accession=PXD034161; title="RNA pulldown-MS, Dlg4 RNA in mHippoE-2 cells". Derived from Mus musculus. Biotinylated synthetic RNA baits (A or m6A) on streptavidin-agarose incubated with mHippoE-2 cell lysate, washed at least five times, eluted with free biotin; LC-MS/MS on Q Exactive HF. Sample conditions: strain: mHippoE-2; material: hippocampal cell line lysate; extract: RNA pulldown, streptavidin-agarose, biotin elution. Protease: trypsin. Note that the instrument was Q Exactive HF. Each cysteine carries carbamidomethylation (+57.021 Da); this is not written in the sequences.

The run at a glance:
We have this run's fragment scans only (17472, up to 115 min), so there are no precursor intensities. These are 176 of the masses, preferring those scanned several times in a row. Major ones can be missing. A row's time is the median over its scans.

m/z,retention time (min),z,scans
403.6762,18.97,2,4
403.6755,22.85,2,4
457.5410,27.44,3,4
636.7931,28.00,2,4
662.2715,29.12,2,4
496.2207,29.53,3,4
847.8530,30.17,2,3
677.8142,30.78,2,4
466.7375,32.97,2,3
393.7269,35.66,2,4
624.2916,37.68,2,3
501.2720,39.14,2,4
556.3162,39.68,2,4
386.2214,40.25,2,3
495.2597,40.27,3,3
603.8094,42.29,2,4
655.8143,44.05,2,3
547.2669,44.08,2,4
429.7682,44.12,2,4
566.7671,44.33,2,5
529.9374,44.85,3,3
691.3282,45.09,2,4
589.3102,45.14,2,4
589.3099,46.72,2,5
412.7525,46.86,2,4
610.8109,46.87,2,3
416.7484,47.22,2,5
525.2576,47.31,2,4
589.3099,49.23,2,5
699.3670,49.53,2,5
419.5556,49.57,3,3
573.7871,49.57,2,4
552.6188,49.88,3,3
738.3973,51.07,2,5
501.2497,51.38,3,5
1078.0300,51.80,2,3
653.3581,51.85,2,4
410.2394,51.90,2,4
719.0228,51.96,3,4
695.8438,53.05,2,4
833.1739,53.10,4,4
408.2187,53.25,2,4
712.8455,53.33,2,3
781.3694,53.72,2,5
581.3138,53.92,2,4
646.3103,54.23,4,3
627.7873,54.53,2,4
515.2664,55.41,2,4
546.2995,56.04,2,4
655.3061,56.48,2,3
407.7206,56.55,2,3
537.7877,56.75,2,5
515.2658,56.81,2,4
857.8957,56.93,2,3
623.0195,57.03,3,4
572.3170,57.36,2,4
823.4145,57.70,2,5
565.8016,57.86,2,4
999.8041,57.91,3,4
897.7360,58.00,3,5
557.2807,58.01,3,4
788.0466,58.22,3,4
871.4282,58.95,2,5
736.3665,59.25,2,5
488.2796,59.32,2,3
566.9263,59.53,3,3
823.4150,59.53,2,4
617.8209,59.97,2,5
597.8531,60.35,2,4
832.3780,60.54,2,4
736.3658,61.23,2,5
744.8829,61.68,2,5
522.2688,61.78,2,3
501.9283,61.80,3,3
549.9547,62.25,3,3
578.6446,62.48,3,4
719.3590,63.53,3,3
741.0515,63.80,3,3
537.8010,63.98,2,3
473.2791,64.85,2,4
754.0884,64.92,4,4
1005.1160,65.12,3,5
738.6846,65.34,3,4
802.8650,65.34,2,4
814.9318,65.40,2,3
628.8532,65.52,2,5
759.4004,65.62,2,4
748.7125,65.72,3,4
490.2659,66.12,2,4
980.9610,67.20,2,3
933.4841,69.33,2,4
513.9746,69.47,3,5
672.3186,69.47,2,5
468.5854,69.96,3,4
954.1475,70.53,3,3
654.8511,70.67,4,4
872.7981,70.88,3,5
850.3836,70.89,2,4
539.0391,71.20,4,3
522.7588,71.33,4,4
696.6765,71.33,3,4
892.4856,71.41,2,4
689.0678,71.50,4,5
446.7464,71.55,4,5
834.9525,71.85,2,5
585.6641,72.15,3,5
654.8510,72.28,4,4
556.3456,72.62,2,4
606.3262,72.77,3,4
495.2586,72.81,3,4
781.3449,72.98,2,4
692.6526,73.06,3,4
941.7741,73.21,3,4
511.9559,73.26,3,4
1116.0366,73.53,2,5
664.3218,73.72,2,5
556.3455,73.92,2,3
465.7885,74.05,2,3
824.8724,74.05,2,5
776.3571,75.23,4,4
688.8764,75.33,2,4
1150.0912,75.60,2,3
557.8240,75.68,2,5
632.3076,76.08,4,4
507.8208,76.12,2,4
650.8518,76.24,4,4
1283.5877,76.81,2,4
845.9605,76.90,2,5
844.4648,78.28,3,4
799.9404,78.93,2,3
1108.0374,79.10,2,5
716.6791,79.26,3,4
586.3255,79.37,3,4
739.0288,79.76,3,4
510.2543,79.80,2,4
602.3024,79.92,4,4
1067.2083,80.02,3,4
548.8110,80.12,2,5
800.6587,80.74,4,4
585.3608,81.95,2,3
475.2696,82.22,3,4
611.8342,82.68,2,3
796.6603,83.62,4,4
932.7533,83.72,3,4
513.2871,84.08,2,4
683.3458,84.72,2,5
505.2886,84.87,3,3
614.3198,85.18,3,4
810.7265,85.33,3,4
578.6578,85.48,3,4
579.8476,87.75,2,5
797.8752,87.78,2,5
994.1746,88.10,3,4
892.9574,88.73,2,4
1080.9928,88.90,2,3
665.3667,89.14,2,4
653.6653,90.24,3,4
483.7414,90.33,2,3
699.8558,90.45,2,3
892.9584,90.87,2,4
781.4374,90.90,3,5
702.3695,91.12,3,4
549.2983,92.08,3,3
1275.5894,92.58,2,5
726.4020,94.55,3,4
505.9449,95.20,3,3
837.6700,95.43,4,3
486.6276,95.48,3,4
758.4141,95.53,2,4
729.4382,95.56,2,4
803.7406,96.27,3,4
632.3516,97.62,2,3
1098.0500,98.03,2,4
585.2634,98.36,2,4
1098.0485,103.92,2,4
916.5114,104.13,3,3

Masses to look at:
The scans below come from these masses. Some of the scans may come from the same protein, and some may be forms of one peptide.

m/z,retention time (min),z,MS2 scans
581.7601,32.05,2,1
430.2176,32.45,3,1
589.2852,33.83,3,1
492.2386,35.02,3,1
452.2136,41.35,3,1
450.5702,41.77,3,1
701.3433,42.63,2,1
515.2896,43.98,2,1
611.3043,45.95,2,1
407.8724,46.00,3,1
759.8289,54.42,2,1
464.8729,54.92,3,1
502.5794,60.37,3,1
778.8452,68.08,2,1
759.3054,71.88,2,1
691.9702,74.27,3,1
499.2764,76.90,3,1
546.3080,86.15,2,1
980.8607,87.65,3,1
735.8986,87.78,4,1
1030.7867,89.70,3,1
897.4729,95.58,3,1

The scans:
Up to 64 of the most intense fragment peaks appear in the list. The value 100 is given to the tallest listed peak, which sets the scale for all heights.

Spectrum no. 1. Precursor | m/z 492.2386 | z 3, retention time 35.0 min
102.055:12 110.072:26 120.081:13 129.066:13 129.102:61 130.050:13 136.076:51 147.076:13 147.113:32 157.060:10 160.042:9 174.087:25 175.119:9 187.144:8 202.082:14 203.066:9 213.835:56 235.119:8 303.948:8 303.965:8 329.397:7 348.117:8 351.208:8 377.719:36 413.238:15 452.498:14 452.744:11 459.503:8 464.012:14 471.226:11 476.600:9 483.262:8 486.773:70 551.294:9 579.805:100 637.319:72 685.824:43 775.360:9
Peptide call: NSDGEFAPQTRPR, 99%
Protein: Protein FAM13B (Fam13b, Q8K2H3)
Annotated peaks: [(102.055, "immonium E"), (120.081, "immonium F"), (174.087, "a2"), (175.119, "y1"), (202.082, "b2"), (203.066, "internal-SD"), (377.719, "y6++"), (413.238, "y7++"), (486.773, "y8++"), (551.294, "y9++"), (579.805, "y10++"), (637.319, "y11++")]

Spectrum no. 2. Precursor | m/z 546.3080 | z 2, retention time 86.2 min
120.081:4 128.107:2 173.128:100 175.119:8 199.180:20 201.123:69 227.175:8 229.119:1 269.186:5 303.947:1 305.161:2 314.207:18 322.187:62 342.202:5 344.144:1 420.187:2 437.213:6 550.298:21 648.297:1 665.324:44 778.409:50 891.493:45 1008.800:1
Peptide call: SLLLDIDFR, 99%
Protein: rRNA N(6)-adenosine-methyltransferase ZCCHC4 (Zcchc4, Q8BKW4)
Annotated peaks: [(120.081, "immonium F"), (173.128, "a2"), (175.119, "y1"), (199.180, "internal-LL-CO"), (201.123, "b2"), (227.175, "internal-LL"), (229.119, "internal-LD"), (305.161, "y2-NH3"), (314.207, "b3"), (322.187, "y2"), (342.202, "internal-LLD"), (344.144, "internal-DID"), (420.187, "y3-NH3"), (437.213, "y3"), (550.298, "y4"), (648.297, "y5-NH3"), (665.324, "y5"), (778.409, "y6"), (891.493, "y7")]

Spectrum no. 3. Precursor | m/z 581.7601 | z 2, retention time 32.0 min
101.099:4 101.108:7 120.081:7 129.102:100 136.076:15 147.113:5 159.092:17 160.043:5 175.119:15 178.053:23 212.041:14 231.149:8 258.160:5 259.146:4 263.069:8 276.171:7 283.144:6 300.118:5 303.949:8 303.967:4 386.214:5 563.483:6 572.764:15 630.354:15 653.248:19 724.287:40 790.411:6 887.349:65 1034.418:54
Peptide call: KFYACSACR, 99%
Protein: rRNA N(6)-adenosine-methyltransferase ZCCHC4 (Zcchc4, Q8BKW4)
Annotated peaks: [(101.108, "a1"), (120.081, "immonium F"), (136.076, "immonium Y"), (175.119, "y1"), (258.160, "b2-H2O"), (259.146, "b2-NH3"), (276.171, "b2"), (653.248, "y5"), (724.287, "y6"), (887.349, "y7"), (1034.418, "y8")]

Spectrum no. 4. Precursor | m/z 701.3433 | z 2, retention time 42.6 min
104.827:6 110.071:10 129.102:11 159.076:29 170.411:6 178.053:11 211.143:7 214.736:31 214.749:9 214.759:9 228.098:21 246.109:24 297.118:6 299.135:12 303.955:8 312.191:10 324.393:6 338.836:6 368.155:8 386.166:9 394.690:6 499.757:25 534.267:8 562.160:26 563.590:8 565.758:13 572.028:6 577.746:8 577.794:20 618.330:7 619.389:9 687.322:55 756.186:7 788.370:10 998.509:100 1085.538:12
Peptide call: SASASPLTPCSAPR, 90%
Protein: MAP7 domain-containing protein 1 (Map7d1, A2AJI0)
Annotated peaks: [(159.076, "b2"), (211.143, "internal-PL"), (228.098, "b3-H2O"), (246.109, "b3"), (299.135, "b4-H2O"), (312.191, "internal-PLT"), (386.166, "b5-H2O"), (394.690, "y7++"), (499.757, "y9++"), (534.267, "y10-H2O++"), (687.322, "y6"), (788.370, "y7"), (998.509, "y9"), (1085.538, "y10")]

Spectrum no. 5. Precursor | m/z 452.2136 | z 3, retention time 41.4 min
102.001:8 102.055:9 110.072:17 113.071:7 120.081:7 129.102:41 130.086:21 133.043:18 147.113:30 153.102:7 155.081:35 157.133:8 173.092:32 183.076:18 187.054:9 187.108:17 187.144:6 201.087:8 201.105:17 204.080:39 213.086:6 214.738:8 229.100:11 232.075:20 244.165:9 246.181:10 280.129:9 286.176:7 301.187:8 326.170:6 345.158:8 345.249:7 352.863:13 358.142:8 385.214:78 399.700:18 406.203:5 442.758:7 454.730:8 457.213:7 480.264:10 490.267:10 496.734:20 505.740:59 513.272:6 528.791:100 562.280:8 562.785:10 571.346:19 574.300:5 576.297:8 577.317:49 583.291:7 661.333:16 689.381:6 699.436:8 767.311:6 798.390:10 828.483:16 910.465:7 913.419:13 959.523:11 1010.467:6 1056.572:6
Peptide call: CALPDHSCLGPK, 99%
Protein: rRNA N(6)-adenosine-methyltransferase ZCCHC4 (Zcchc4, Q8BKW4)
Annotated peaks: [(110.072, "immonium H"), (129.102, "y1-H2O"), (130.086, "y1-NH3"), (133.043, "a1"), (147.113, "y1"), (204.080, "a2"), (232.075, "b2"), (244.165, "y2"), (301.187, "y3"), (326.170, "internal-LPD"), (345.158, "b3"), (399.700, "y7++"), (457.213, "y8++"), (496.734, "y9-H2O++"), (505.740, "y9++"), (562.280, "y10++"), (562.785, "y10++ isotope"), (574.300, "y5"), (661.333, "y6"), (798.390, "y7"), (913.419, "y8"), (1010.467, "y9")]
Likely co-fragmented peptide: EAPPMEKPEVVK, 3+, precursor 451.91. Ions: b2 201.087, y2 246.181, y3 345.249, y5 571.346, y6 699.436, y7 828.483, y8 959.523, y9 1056.572

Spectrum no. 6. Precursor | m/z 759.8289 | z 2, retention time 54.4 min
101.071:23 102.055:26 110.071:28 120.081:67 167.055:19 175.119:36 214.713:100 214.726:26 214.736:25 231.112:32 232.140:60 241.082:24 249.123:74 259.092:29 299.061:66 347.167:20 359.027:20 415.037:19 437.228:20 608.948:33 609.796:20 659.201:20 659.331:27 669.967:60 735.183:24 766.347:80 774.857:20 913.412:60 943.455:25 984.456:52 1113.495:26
Peptide call: EFEEAFYQQN(+0.98)GR, 90% or EEFEAFYQQN(+0.98)GR, 5%
The order of two neighbouring residues is in doubt.
Protein: Protein FAM13B (Fam13b, Q8K2H3)
Annotated peaks, assuming the first: [(101.071, "immonium Q"), (102.055, "a1"), (120.081, "immonium F"), (175.119, "y1"), (232.140, "y2"), (241.082, "internal-EE-H2O"), (249.123, "a2"), (259.092, "internal-EE"), (347.167, "y3"), (766.347, "y6"), (913.412, "y7"), (984.456, "y8"), (1113.495, "y9")]

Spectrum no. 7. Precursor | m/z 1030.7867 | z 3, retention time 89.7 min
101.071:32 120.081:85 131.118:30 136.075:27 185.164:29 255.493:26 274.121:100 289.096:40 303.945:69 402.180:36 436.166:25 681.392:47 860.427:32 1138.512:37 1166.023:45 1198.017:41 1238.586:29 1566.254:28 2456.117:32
Peptide call: ICQFFPSFCM(+15.99)LDYQVDYDNHALYK, 60%
Protein: rRNA N(6)-adenosine-methyltransferase ZCCHC4 (Zcchc4, Q8BKW4), if the peptide is right
Annotated peaks: [(101.071, "immonium Q"), (120.081, "immonium F"), (136.075, "immonium Y"), (274.121, "b2"), (289.096, "internal-CQ"), (402.180, "b3"), (436.166, "internal-CQF"), (860.427, "y7"), (1138.512, "y9"), (1166.023, "y19-CH4SO++"), (1198.017, "y19++")]

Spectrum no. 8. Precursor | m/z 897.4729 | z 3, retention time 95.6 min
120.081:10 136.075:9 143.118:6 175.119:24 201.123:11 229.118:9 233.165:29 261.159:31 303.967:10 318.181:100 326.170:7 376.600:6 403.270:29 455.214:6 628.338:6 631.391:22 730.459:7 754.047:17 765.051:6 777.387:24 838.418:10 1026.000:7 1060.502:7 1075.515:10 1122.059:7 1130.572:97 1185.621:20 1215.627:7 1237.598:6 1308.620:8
Peptide call: IFGIPLDELQQGGHPDNEVPFIVR, 90%
Protein: Protein FAM13B (Fam13b, Q8K2H3)
Annotated peaks: [(120.081, "immonium F"), (175.119, "y1"), (201.123, "internal-LD-CO"), (229.118, "internal-LD"), (233.165, "a2"), (261.159, "b2"), (318.181, "b3"), (326.170, "internal-PLD"), (455.214, "internal-PLDE"), (631.391, "y5"), (730.459, "y6"), (838.418, "y15-NH3++"), (1122.059, "y20-NH3++"), (1130.572, "y20++"), (1185.621, "y10"), (1215.627, "y22++")]

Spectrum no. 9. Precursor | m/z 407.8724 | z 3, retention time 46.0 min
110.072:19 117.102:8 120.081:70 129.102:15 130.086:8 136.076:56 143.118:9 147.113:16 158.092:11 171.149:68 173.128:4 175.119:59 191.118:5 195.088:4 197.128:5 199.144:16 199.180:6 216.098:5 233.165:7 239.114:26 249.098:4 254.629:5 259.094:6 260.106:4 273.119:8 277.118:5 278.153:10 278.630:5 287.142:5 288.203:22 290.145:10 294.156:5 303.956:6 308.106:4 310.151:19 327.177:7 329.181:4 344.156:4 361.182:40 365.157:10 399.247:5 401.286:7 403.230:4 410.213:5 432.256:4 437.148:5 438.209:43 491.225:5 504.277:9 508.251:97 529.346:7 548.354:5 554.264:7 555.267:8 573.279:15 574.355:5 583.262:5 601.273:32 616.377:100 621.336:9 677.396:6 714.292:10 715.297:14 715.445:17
Peptide call: THAQYLFADR, 99%
Protein: rRNA N(6)-adenosine-methyltransferase ZCCHC4 (Zcchc4, Q8BKW4)
Annotated peaks: [(110.072, "immonium H"), (120.081, "immonium F"), (136.076, "immonium Y"), (158.092, "y1-NH3"), (175.119, "y1"), (239.114, "b2"), (254.629, "y4++"), (273.119, "y2-NH3"), (290.145, "y2"), (310.151, "b3"), (344.156, "y3-NH3"), (361.182, "y3"), (410.213, "a4"), (438.209, "b4"), (491.225, "y4-NH3"), (508.251, "y4"), (573.279, "a5"), (583.262, "b5-H2O"), (601.273, "b5"), (621.336, "y5")]

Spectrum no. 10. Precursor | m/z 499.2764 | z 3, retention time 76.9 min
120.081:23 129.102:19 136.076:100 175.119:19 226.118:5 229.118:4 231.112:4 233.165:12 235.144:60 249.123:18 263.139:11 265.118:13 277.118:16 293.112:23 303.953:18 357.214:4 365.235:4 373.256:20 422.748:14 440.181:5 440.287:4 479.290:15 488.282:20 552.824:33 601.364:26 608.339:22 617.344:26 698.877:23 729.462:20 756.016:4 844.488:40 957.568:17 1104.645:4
Peptide call: VYEFLDKLDVVR, 99%
Protein: 26S proteasome non-ATPase regulatory subunit 3 (Psmd3, P14685)
Annotated peaks: [(120.081, "immonium F"), (136.076, "immonium Y"), (175.119, "y1"), (229.118, "internal-LD"), (235.144, "a2"), (249.123, "internal-EF-CO"), (263.139, "b2"), (265.118, "internal-YE-CO"), (277.118, "internal-EF"), (293.112, "internal-YE"), (357.214, "internal-LDK"), (365.235, "y6++"), (373.256, "y3"), (422.748, "y7++"), (440.181, "internal-YEF"), (479.290, "y8++"), (488.282, "y4"), (552.824, "y9++"), (601.364, "y5"), (608.339, "y10-H2O++"), (617.344, "y10++"), (698.877, "y11++"), (729.462, "y6"), (844.488, "y7"), (957.568, "y8"), (1104.645, "y9")]

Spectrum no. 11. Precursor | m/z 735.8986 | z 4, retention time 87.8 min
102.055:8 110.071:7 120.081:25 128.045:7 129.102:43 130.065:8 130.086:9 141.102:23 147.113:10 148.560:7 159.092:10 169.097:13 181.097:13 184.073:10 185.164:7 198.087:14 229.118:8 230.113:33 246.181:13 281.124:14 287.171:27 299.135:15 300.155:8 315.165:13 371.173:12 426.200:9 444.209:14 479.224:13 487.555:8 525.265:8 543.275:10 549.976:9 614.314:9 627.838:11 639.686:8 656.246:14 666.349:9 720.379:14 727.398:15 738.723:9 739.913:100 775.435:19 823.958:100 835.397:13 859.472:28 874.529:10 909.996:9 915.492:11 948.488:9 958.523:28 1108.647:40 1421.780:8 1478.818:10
Peptide call: ASGVEVALPSNPTAPAPLCPHGPTLLFVK, 99%
Protein: rRNA N(6)-adenosine-methyltransferase ZCCHC4 (Zcchc4, Q8BKW4)
Annotated peaks: [(102.055, "immonium E"), (110.071, "immonium H"), (120.081, "immonium F"), (129.102, "y1-H2O"), (130.086, "y1-NH3"), (141.102, "internal-AP-CO"), (147.113, "y1"), (169.097, "internal-AP"), (198.087, "b3-H2O"), (229.118, "internal-VE"), (246.181, "y2"), (281.124, "internal-PSN-H2O"), (287.171, "a4"), (299.135, "internal-PSN"), (300.155, "internal-EVA"), (315.165, "b4"), (371.173, "internal-PLC"), (426.200, "b5-H2O"), (444.209, "b5"), (525.265, "b6-H2O"), (543.275, "b6"), (614.314, "b7"), (727.398, "b8"), (738.723, "y21+++"), (739.913, "y13++"), (775.435, "y14++"), (823.958, "y15++"), (859.472, "y16++"), (874.529, "y8"), (909.996, "y17++"), (958.523, "y18++"), (1108.647, "y10"), (1478.818, "y13")]

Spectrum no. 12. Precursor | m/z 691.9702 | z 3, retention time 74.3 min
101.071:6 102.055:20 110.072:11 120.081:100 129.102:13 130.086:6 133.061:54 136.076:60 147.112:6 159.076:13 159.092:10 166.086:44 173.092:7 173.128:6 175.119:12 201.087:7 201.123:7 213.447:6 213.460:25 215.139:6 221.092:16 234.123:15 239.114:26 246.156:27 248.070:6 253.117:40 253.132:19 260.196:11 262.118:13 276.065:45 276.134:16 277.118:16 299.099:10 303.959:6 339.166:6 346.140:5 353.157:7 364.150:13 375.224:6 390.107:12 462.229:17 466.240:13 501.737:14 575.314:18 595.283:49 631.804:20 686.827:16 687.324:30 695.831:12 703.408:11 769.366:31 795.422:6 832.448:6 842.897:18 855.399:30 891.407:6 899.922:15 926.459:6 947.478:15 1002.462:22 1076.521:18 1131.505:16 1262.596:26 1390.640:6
Peptide call: DCNFFQWEDEKLSEAR, 99%
Protein: rRNA N(6)-adenosine-methyltransferase ZCCHC4 (Zcchc4, Q8BKW4)
Annotated peaks: [(101.071, "immonium Q"), (102.055, "immonium E"), (120.081, "immonium F"), (159.092, "immonium W"), (173.092, "internal-EA-CO"), (173.128, "internal-LS-CO"), (175.119, "y1"), (201.087, "internal-EA"), (201.123, "internal-LS"), (234.123, "internal-NF-CO"), (246.156, "y2"), (248.070, "a2"), (262.118, "internal-NF"), (276.065, "b2"), (276.134, "internal-FQ"), (390.107, "b3"), (462.229, "y4"), (575.314, "y5"), (631.804, "y10++"), (686.827, "y11-H2O++"), (687.324, "y11-NH3++"), (695.831, "y11++"), (703.408, "y6"), (769.366, "y12++"), (832.448, "y7"), (842.897, "y13++"), (891.407, "y14-NH3++"), (899.922, "y14++"), (947.478, "y8"), (1076.521, "y9"), (1262.596, "y10")]

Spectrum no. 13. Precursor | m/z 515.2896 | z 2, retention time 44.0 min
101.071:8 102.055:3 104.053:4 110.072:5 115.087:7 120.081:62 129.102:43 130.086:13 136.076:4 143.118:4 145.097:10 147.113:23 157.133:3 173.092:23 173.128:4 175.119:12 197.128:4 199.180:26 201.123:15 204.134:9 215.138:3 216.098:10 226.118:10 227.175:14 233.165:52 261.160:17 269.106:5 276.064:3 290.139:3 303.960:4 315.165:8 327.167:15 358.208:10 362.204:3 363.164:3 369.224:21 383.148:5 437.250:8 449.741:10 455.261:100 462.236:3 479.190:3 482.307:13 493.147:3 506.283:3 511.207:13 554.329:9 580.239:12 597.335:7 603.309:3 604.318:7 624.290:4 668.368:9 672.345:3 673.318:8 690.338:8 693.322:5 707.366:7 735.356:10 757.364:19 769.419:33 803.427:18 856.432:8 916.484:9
Peptide call: IFTNVPPNK, 99%
Protein: rRNA N(6)-adenosine-methyltransferase ZCCHC4 (Zcchc4, Q8BKW4)
Annotated peaks: [(120.081, "immonium F"), (129.102, "y1-H2O"), (130.086, "y1-NH3"), (147.113, "y1"), (197.128, "internal-VP"), (216.098, "internal-TN"), (233.165, "a2"), (261.160, "b2"), (315.165, "internal-TNV"), (358.208, "y3"), (362.204, "b3"), (363.164, "internal-FTN"), (437.250, "y4-H2O"), (449.741, "y8-H2O++"), (455.261, "y4"), (462.236, "internal-FTNV"), (506.283, "precursor-H2O++"), (554.329, "y5"), (668.368, "y6"), (769.419, "b7"), (916.484, "y8")]
Likely co-fragmented peptide: MHNQIPQITCDGK, 3+, precursor 514.58. Ions: y2 204.134, b2 269.106, b3 383.148, y4 479.190, b4 511.207, y5 580.239, b5 624.290, y6 693.322

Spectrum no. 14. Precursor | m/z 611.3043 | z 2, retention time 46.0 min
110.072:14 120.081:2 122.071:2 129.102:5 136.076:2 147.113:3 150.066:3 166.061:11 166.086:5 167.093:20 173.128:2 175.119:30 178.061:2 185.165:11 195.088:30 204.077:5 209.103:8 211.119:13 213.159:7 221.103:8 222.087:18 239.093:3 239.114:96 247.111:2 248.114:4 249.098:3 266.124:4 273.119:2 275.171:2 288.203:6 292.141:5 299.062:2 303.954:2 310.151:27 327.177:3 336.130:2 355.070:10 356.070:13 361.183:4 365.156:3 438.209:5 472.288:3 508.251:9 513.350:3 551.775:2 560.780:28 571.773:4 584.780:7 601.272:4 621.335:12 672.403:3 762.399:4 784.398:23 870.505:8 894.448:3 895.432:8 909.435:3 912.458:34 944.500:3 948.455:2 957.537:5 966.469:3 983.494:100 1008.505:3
The same neutral mass as scan 9, in a different charge state and at about the same time. Recurring here: scan 9's b2, b3, b4, b5, y1, y3, y4 and y5.
Peptide call: THAQYLFADR, 99%
Protein: rRNA N(6)-adenosine-methyltransferase ZCCHC4 (Zcchc4, Q8BKW4)
Annotated peaks: [(110.072, "immonium H"), (120.081, "immonium F"), (136.076, "immonium Y"), (175.119, "y1"), (209.103, "internal-HA"), (211.119, "a2"), (221.103, "b2-H2O"), (239.114, "b2"), (273.119, "y2-NH3"), (292.141, "b3-H2O"), (310.151, "b3"), (361.183, "y3"), (438.209, "b4"), (508.251, "y4"), (551.775, "y9-H2O++"), (560.780, "y9++"), (601.272, "b5"), (621.335, "y5"), (784.398, "y6"), (894.448, "y7-H2O"), (895.432, "y7-NH3"), (912.458, "y7"), (966.469, "y8-NH3"), (983.494, "y8")]
Likely co-fragmented peptide: VIVM(+15.99)SATLDAGK, 2+, precursor 610.83. Ions: y1 147.113, b2 213.159, y3 275.171, y8 762.399, y9 909.435, y10 1008.505

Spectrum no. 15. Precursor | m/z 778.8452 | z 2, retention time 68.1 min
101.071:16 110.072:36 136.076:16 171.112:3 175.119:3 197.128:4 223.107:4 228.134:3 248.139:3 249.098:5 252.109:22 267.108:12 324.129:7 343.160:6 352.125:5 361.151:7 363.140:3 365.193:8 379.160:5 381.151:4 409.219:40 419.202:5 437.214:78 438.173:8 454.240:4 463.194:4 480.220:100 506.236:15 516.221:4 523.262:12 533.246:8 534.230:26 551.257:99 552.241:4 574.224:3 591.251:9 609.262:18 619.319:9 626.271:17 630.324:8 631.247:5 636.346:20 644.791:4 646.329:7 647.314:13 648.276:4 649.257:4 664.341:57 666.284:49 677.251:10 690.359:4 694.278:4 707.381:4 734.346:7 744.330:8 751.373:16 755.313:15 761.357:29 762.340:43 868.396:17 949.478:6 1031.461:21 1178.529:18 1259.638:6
Peptide call: YSQFYLEGSFCR, 90%
Protein: rRNA N(6)-adenosine-methyltransferase ZCCHC4 (Zcchc4, Q8BKW4)
Annotated peaks: [(101.071, "immonium Q"), (136.076, "immonium Y"), (175.119, "y1"), (223.107, "a2"), (361.151, "b3-H2O"), (379.160, "b3"), (626.271, "y5"), (644.791, "y10-H2O++"), (755.313, "y6"), (868.396, "y7"), (1031.461, "y8"), (1178.529, "y9")]

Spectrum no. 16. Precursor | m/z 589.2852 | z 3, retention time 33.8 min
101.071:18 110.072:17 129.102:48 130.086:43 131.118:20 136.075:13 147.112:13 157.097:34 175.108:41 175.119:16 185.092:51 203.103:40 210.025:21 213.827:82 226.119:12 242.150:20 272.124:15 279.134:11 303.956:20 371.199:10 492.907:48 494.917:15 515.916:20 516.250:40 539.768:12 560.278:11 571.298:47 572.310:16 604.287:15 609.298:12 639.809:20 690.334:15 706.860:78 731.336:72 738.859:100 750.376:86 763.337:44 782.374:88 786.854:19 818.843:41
Peptide call: TTSPTAESVRPTESM(+15.99)R, 90%
Protein: Hormone-sensitive lipase (Lipe, P54310)
Annotated peaks: [(175.108, "a2"), (175.119, "y1"), (185.092, "b2-H2O"), (203.103, "b2"), (272.124, "b3-H2O"), (492.907, "y13+++"), (539.768, "y9++"), (604.287, "y10++"), (639.809, "y11++"), (690.334, "y12++"), (706.860, "y13-CH4SO++"), (738.859, "y13++"), (750.376, "y14-CH4SO++"), (782.374, "y14++")]

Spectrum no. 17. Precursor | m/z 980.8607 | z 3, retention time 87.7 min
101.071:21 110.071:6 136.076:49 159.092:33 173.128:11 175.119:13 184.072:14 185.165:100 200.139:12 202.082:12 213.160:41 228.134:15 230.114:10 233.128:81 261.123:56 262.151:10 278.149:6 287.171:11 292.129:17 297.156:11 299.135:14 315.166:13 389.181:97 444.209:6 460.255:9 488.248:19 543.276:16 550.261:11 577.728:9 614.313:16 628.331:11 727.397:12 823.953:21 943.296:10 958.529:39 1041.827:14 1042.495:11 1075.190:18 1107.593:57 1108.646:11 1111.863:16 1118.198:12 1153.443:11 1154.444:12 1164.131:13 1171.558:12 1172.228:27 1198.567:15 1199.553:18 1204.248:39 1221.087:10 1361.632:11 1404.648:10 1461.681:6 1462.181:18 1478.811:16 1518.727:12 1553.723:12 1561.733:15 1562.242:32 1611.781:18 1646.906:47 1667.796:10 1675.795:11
Same neutral mass as scan 11, in a different charge state and at about the same time. Recurring here: that scan's b5, b6, b7, b8, y10, y13, y15++ and y18++.
Peptide call: ASGVEVALPSNPTAPAPLCPHGPTLLFVK, 90%
Protein: rRNA N(6)-adenosine-methyltransferase ZCCHC4 (Zcchc4, Q8BKW4)
Annotated peaks: [(110.071, "immonium H"), (287.171, "a4"), (297.156, "b4-H2O"), (299.135, "internal-PSN"), (315.166, "b4"), (444.209, "b5"), (543.276, "b6"), (614.313, "b7"), (727.397, "b8"), (823.953, "y15++"), (958.529, "y18++"), (1107.593, "y21++"), (1108.646, "y10"), (1164.131, "y22++"), (1478.811, "y13"), (1646.906, "y15")]

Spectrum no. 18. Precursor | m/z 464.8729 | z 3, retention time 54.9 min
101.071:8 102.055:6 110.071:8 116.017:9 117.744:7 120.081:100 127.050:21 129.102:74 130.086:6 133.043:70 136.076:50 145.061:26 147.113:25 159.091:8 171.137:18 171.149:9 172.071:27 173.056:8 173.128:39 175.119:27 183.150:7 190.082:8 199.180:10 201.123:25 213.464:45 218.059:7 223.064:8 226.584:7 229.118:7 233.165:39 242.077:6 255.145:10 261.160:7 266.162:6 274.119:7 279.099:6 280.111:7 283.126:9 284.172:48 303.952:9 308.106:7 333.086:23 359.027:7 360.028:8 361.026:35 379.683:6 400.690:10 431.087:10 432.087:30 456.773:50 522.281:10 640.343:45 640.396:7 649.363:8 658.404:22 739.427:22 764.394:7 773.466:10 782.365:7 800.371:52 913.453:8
Peptide call: DGCFICGALDHK, 99%
Protein: rRNA N(6)-adenosine-methyltransferase ZCCHC4 (Zcchc4, Q8BKW4)
Annotated peaks: [(110.071, "immonium H"), (120.081, "immonium F"), (129.102, "y1-H2O"), (130.086, "y1-NH3"), (133.043, "immonium C(cam)"), (145.061, "a2"), (147.113, "y1"), (173.056, "b2"), (266.162, "y2-H2O"), (284.172, "y2"), (333.086, "b3"), (400.690, "y7++"), (640.343, "y6"), (782.365, "y7-H2O"), (800.371, "y7"), (913.453, "y8")]

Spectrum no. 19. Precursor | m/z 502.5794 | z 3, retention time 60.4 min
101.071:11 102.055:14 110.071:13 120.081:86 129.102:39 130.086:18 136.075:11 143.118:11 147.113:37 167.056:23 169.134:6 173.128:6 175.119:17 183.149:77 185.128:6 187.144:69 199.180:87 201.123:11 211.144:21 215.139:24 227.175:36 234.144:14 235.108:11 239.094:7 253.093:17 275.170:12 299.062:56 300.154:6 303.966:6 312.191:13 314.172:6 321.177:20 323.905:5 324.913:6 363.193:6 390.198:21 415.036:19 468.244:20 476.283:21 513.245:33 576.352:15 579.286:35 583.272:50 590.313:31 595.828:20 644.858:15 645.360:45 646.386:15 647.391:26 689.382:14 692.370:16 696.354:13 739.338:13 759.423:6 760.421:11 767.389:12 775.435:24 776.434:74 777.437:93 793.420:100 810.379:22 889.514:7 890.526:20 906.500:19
Peptide call: FLHDPEALDFSSK, 99%
Protein: Protein FAM13B (Fam13b, Q8K2H3)
Annotated peaks: [(102.055, "immonium E"), (110.071, "immonium H"), (120.081, "immonium F"), (129.102, "y1-H2O"), (130.086, "y1-NH3"), (147.113, "y1"), (234.144, "y2"), (300.154, "internal-ALD"), (314.172, "internal-EAL"), (321.177, "y3"), (468.244, "y4"), (513.245, "b4"), (583.272, "y5"), (696.354, "y6"), (739.338, "b6"), (767.389, "y7"), (810.379, "b7")]

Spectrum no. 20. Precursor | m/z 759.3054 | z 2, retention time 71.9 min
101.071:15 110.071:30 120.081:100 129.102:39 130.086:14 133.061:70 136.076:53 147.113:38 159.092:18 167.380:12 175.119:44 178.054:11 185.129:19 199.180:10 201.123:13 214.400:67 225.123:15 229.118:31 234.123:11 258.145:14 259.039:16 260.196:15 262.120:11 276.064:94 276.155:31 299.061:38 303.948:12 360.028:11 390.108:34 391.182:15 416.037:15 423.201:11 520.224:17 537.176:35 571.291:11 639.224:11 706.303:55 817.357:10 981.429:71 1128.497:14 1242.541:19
Against scan 12, the neutral mass is about 556.29 Da lighter. Shared peaks include that scan's b2 and b3. Shifted by that mass: scan 12's y6 to 147.113 (y1 here), y7 to 276.155 (y2 here), y8 to 391.182 (y3 here), y9 to 520.224 (y4 here), y10 to 706.303 (y5 here).
Peptide call: DCNFFQWEDEK, 99%
Protein: rRNA N(6)-adenosine-methyltransferase ZCCHC4 (Zcchc4, Q8BKW4)
Annotated peaks: [(101.071, "immonium Q"), (120.081, "immonium F"), (129.102, "y1-H2O"), (130.086, "y1-NH3"), (147.113, "y1"), (159.092, "immonium W"), (234.123, "internal-NF-CO"), (258.145, "y2-H2O"), (262.120, "internal-NF"), (276.064, "b2"), (276.155, "y2"), (390.108, "b3"), (391.182, "y3"), (423.201, "internal-FFQ"), (520.224, "y4"), (537.176, "b4"), (706.303, "y5"), (981.429, "y7"), (1128.497, "y8"), (1242.541, "y9")]

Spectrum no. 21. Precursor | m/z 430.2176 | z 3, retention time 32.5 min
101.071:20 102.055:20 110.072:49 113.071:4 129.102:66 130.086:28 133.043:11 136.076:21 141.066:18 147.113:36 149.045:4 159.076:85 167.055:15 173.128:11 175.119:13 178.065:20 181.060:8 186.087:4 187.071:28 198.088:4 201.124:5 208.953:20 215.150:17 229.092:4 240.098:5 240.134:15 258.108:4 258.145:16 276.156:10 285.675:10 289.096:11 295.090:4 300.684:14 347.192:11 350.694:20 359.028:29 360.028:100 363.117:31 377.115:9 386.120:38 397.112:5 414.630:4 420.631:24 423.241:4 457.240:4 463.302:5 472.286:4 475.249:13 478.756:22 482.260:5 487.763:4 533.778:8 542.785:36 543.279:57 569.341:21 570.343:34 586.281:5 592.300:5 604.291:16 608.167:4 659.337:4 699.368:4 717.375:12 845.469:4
Peptide call: DAQEKLEQAEK, 99%
Protein: Tropomyosin beta chain (Tpm2, P58774)
Annotated peaks: [(101.071, "immonium Q"), (102.055, "immonium E"), (129.102, "y1-H2O"), (130.086, "y1-NH3"), (147.113, "y1"), (159.076, "a2"), (187.071, "b2"), (258.145, "y2-H2O"), (276.156, "y2"), (347.192, "y3"), (423.241, "y7++"), (457.240, "y4-H2O"), (475.249, "y4"), (478.756, "y8-H2O++"), (487.763, "y8++"), (542.785, "y9-H2O++"), (543.279, "y9-NH3++"), (586.281, "y5-H2O"), (604.291, "y5"), (699.368, "y6-H2O"), (717.375, "y6"), (845.469, "y7")]

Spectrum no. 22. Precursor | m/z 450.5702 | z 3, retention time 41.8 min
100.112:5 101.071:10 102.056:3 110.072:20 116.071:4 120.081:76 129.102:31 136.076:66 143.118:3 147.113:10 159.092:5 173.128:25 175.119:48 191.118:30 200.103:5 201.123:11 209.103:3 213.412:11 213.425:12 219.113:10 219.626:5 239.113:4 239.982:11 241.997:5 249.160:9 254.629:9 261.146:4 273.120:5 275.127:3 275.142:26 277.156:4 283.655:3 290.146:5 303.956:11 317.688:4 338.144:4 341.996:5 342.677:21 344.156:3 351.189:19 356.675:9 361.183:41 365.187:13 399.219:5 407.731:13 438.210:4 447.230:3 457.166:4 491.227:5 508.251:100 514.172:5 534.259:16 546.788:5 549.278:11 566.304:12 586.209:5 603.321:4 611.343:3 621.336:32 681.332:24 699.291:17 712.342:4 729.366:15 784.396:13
Compared with scan 9, the neutral mass is about 128.09 Da heavier. The peaks in common include scan 9's y1, y2, y3, y4, y4++ and y5. Moved by the same mass: that scan's b4 to 566.304 (b5 here), b5 to 729.366 (b6 here).
Peptide call: KTHAQYLFADR, 99%
Protein: rRNA N(6)-adenosine-methyltransferase ZCCHC4 (Zcchc4, Q8BKW4)
Annotated peaks: [(101.071, "immonium Q"), (110.072, "immonium H"), (120.081, "immonium F"), (136.076, "immonium Y"), (175.119, "y1"), (191.118, "internal-FA-CO"), (200.103, "internal-AQ"), (209.103, "internal-HA"), (219.113, "internal-FA"), (219.626, "b4++"), (239.113, "internal-TH"), (249.160, "internal-YL-CO"), (254.629, "y4++"), (273.120, "y2-NH3"), (275.142, "b5-NH3++"), (277.156, "internal-YL"), (283.655, "b5++"), (290.146, "y2"), (344.156, "y3-NH3"), (356.675, "b6-NH3++"), (361.183, "y3"), (365.187, "b6++"), (438.210, "internal-THAQ"), (491.227, "y4-NH3"), (508.251, "y4"), (549.278, "b5-NH3"), (566.304, "b5"), (603.321, "y5-H2O"), (621.336, "y5"), (712.342, "b6-NH3"), (729.366, "b6"), (784.396, "y6")]

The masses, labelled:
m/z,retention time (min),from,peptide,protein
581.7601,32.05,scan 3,KFYACSACR,Zcchc4
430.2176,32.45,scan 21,DAQEKLEQAEK,Tpm2
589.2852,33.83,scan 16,TTSPTAESVRPTESM(+15.99)R,Lipe
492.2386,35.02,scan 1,NSDGEFAPQTRPR,Fam13b
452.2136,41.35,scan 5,CALPDHSCLGPK,Zcchc4
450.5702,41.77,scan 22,KTHAQYLFADR,Zcchc4
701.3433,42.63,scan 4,SASASPLTPCSAPR,Map7d1
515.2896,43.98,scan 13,IFTNVPPNK,Zcchc4
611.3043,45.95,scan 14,THAQYLFADR,Zcchc4
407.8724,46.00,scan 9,THAQYLFADR,Zcchc4
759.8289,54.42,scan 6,EFEEAFYQQN(+0.98)GR,Fam13b
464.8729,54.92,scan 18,DGCFICGALDHK,Zcchc4
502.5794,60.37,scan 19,FLHDPEALDFSSK,Fam13b
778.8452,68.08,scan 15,YSQFYLEGSFCR,Zcchc4
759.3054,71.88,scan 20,DCNFFQWEDEK,Zcchc4
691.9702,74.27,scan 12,DCNFFQWEDEKLSEAR,Zcchc4
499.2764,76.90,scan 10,VYEFLDKLDVVR,Psmd3
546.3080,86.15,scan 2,SLLLDIDFR,Zcchc4
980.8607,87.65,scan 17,ASGVEVALPSNPTAPAPLCPHGPTLLFVK,Zcchc4
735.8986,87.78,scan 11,ASGVEVALPSNPTAPAPLCPHGPTLLFVK,Zcchc4
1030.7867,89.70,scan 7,ICQFFPSFCM(+15.99)LDYQVDYDNHALYK (uncertain),"Zcchc4, if the peptide is right"
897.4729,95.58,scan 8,IFGIPLDELQQGGHPDNEVPFIVR,Fam13b

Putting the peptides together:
- Scans 1, 6, 8 and 19: 4 peptides of Protein FAM13B (Fam13b, Q8K2H3). These scans cover residues 20-43, 469-481, 563-575 and 800-811 of its 851 residues.
- Scans 2, 3, 5, 9, 11, 12, 13, 14, 15, 17, 18, 20 and 22: 11 peptides of rRNA N(6)-adenosine-methyltransferase ZCCHC4 (Zcchc4, Q8BKW4). These scans cover residues 21-49, 59-67, 71-86, 167-177, 219-239, 358-366 and 429-452 of its 512 residues. Scan 7 may belong here too.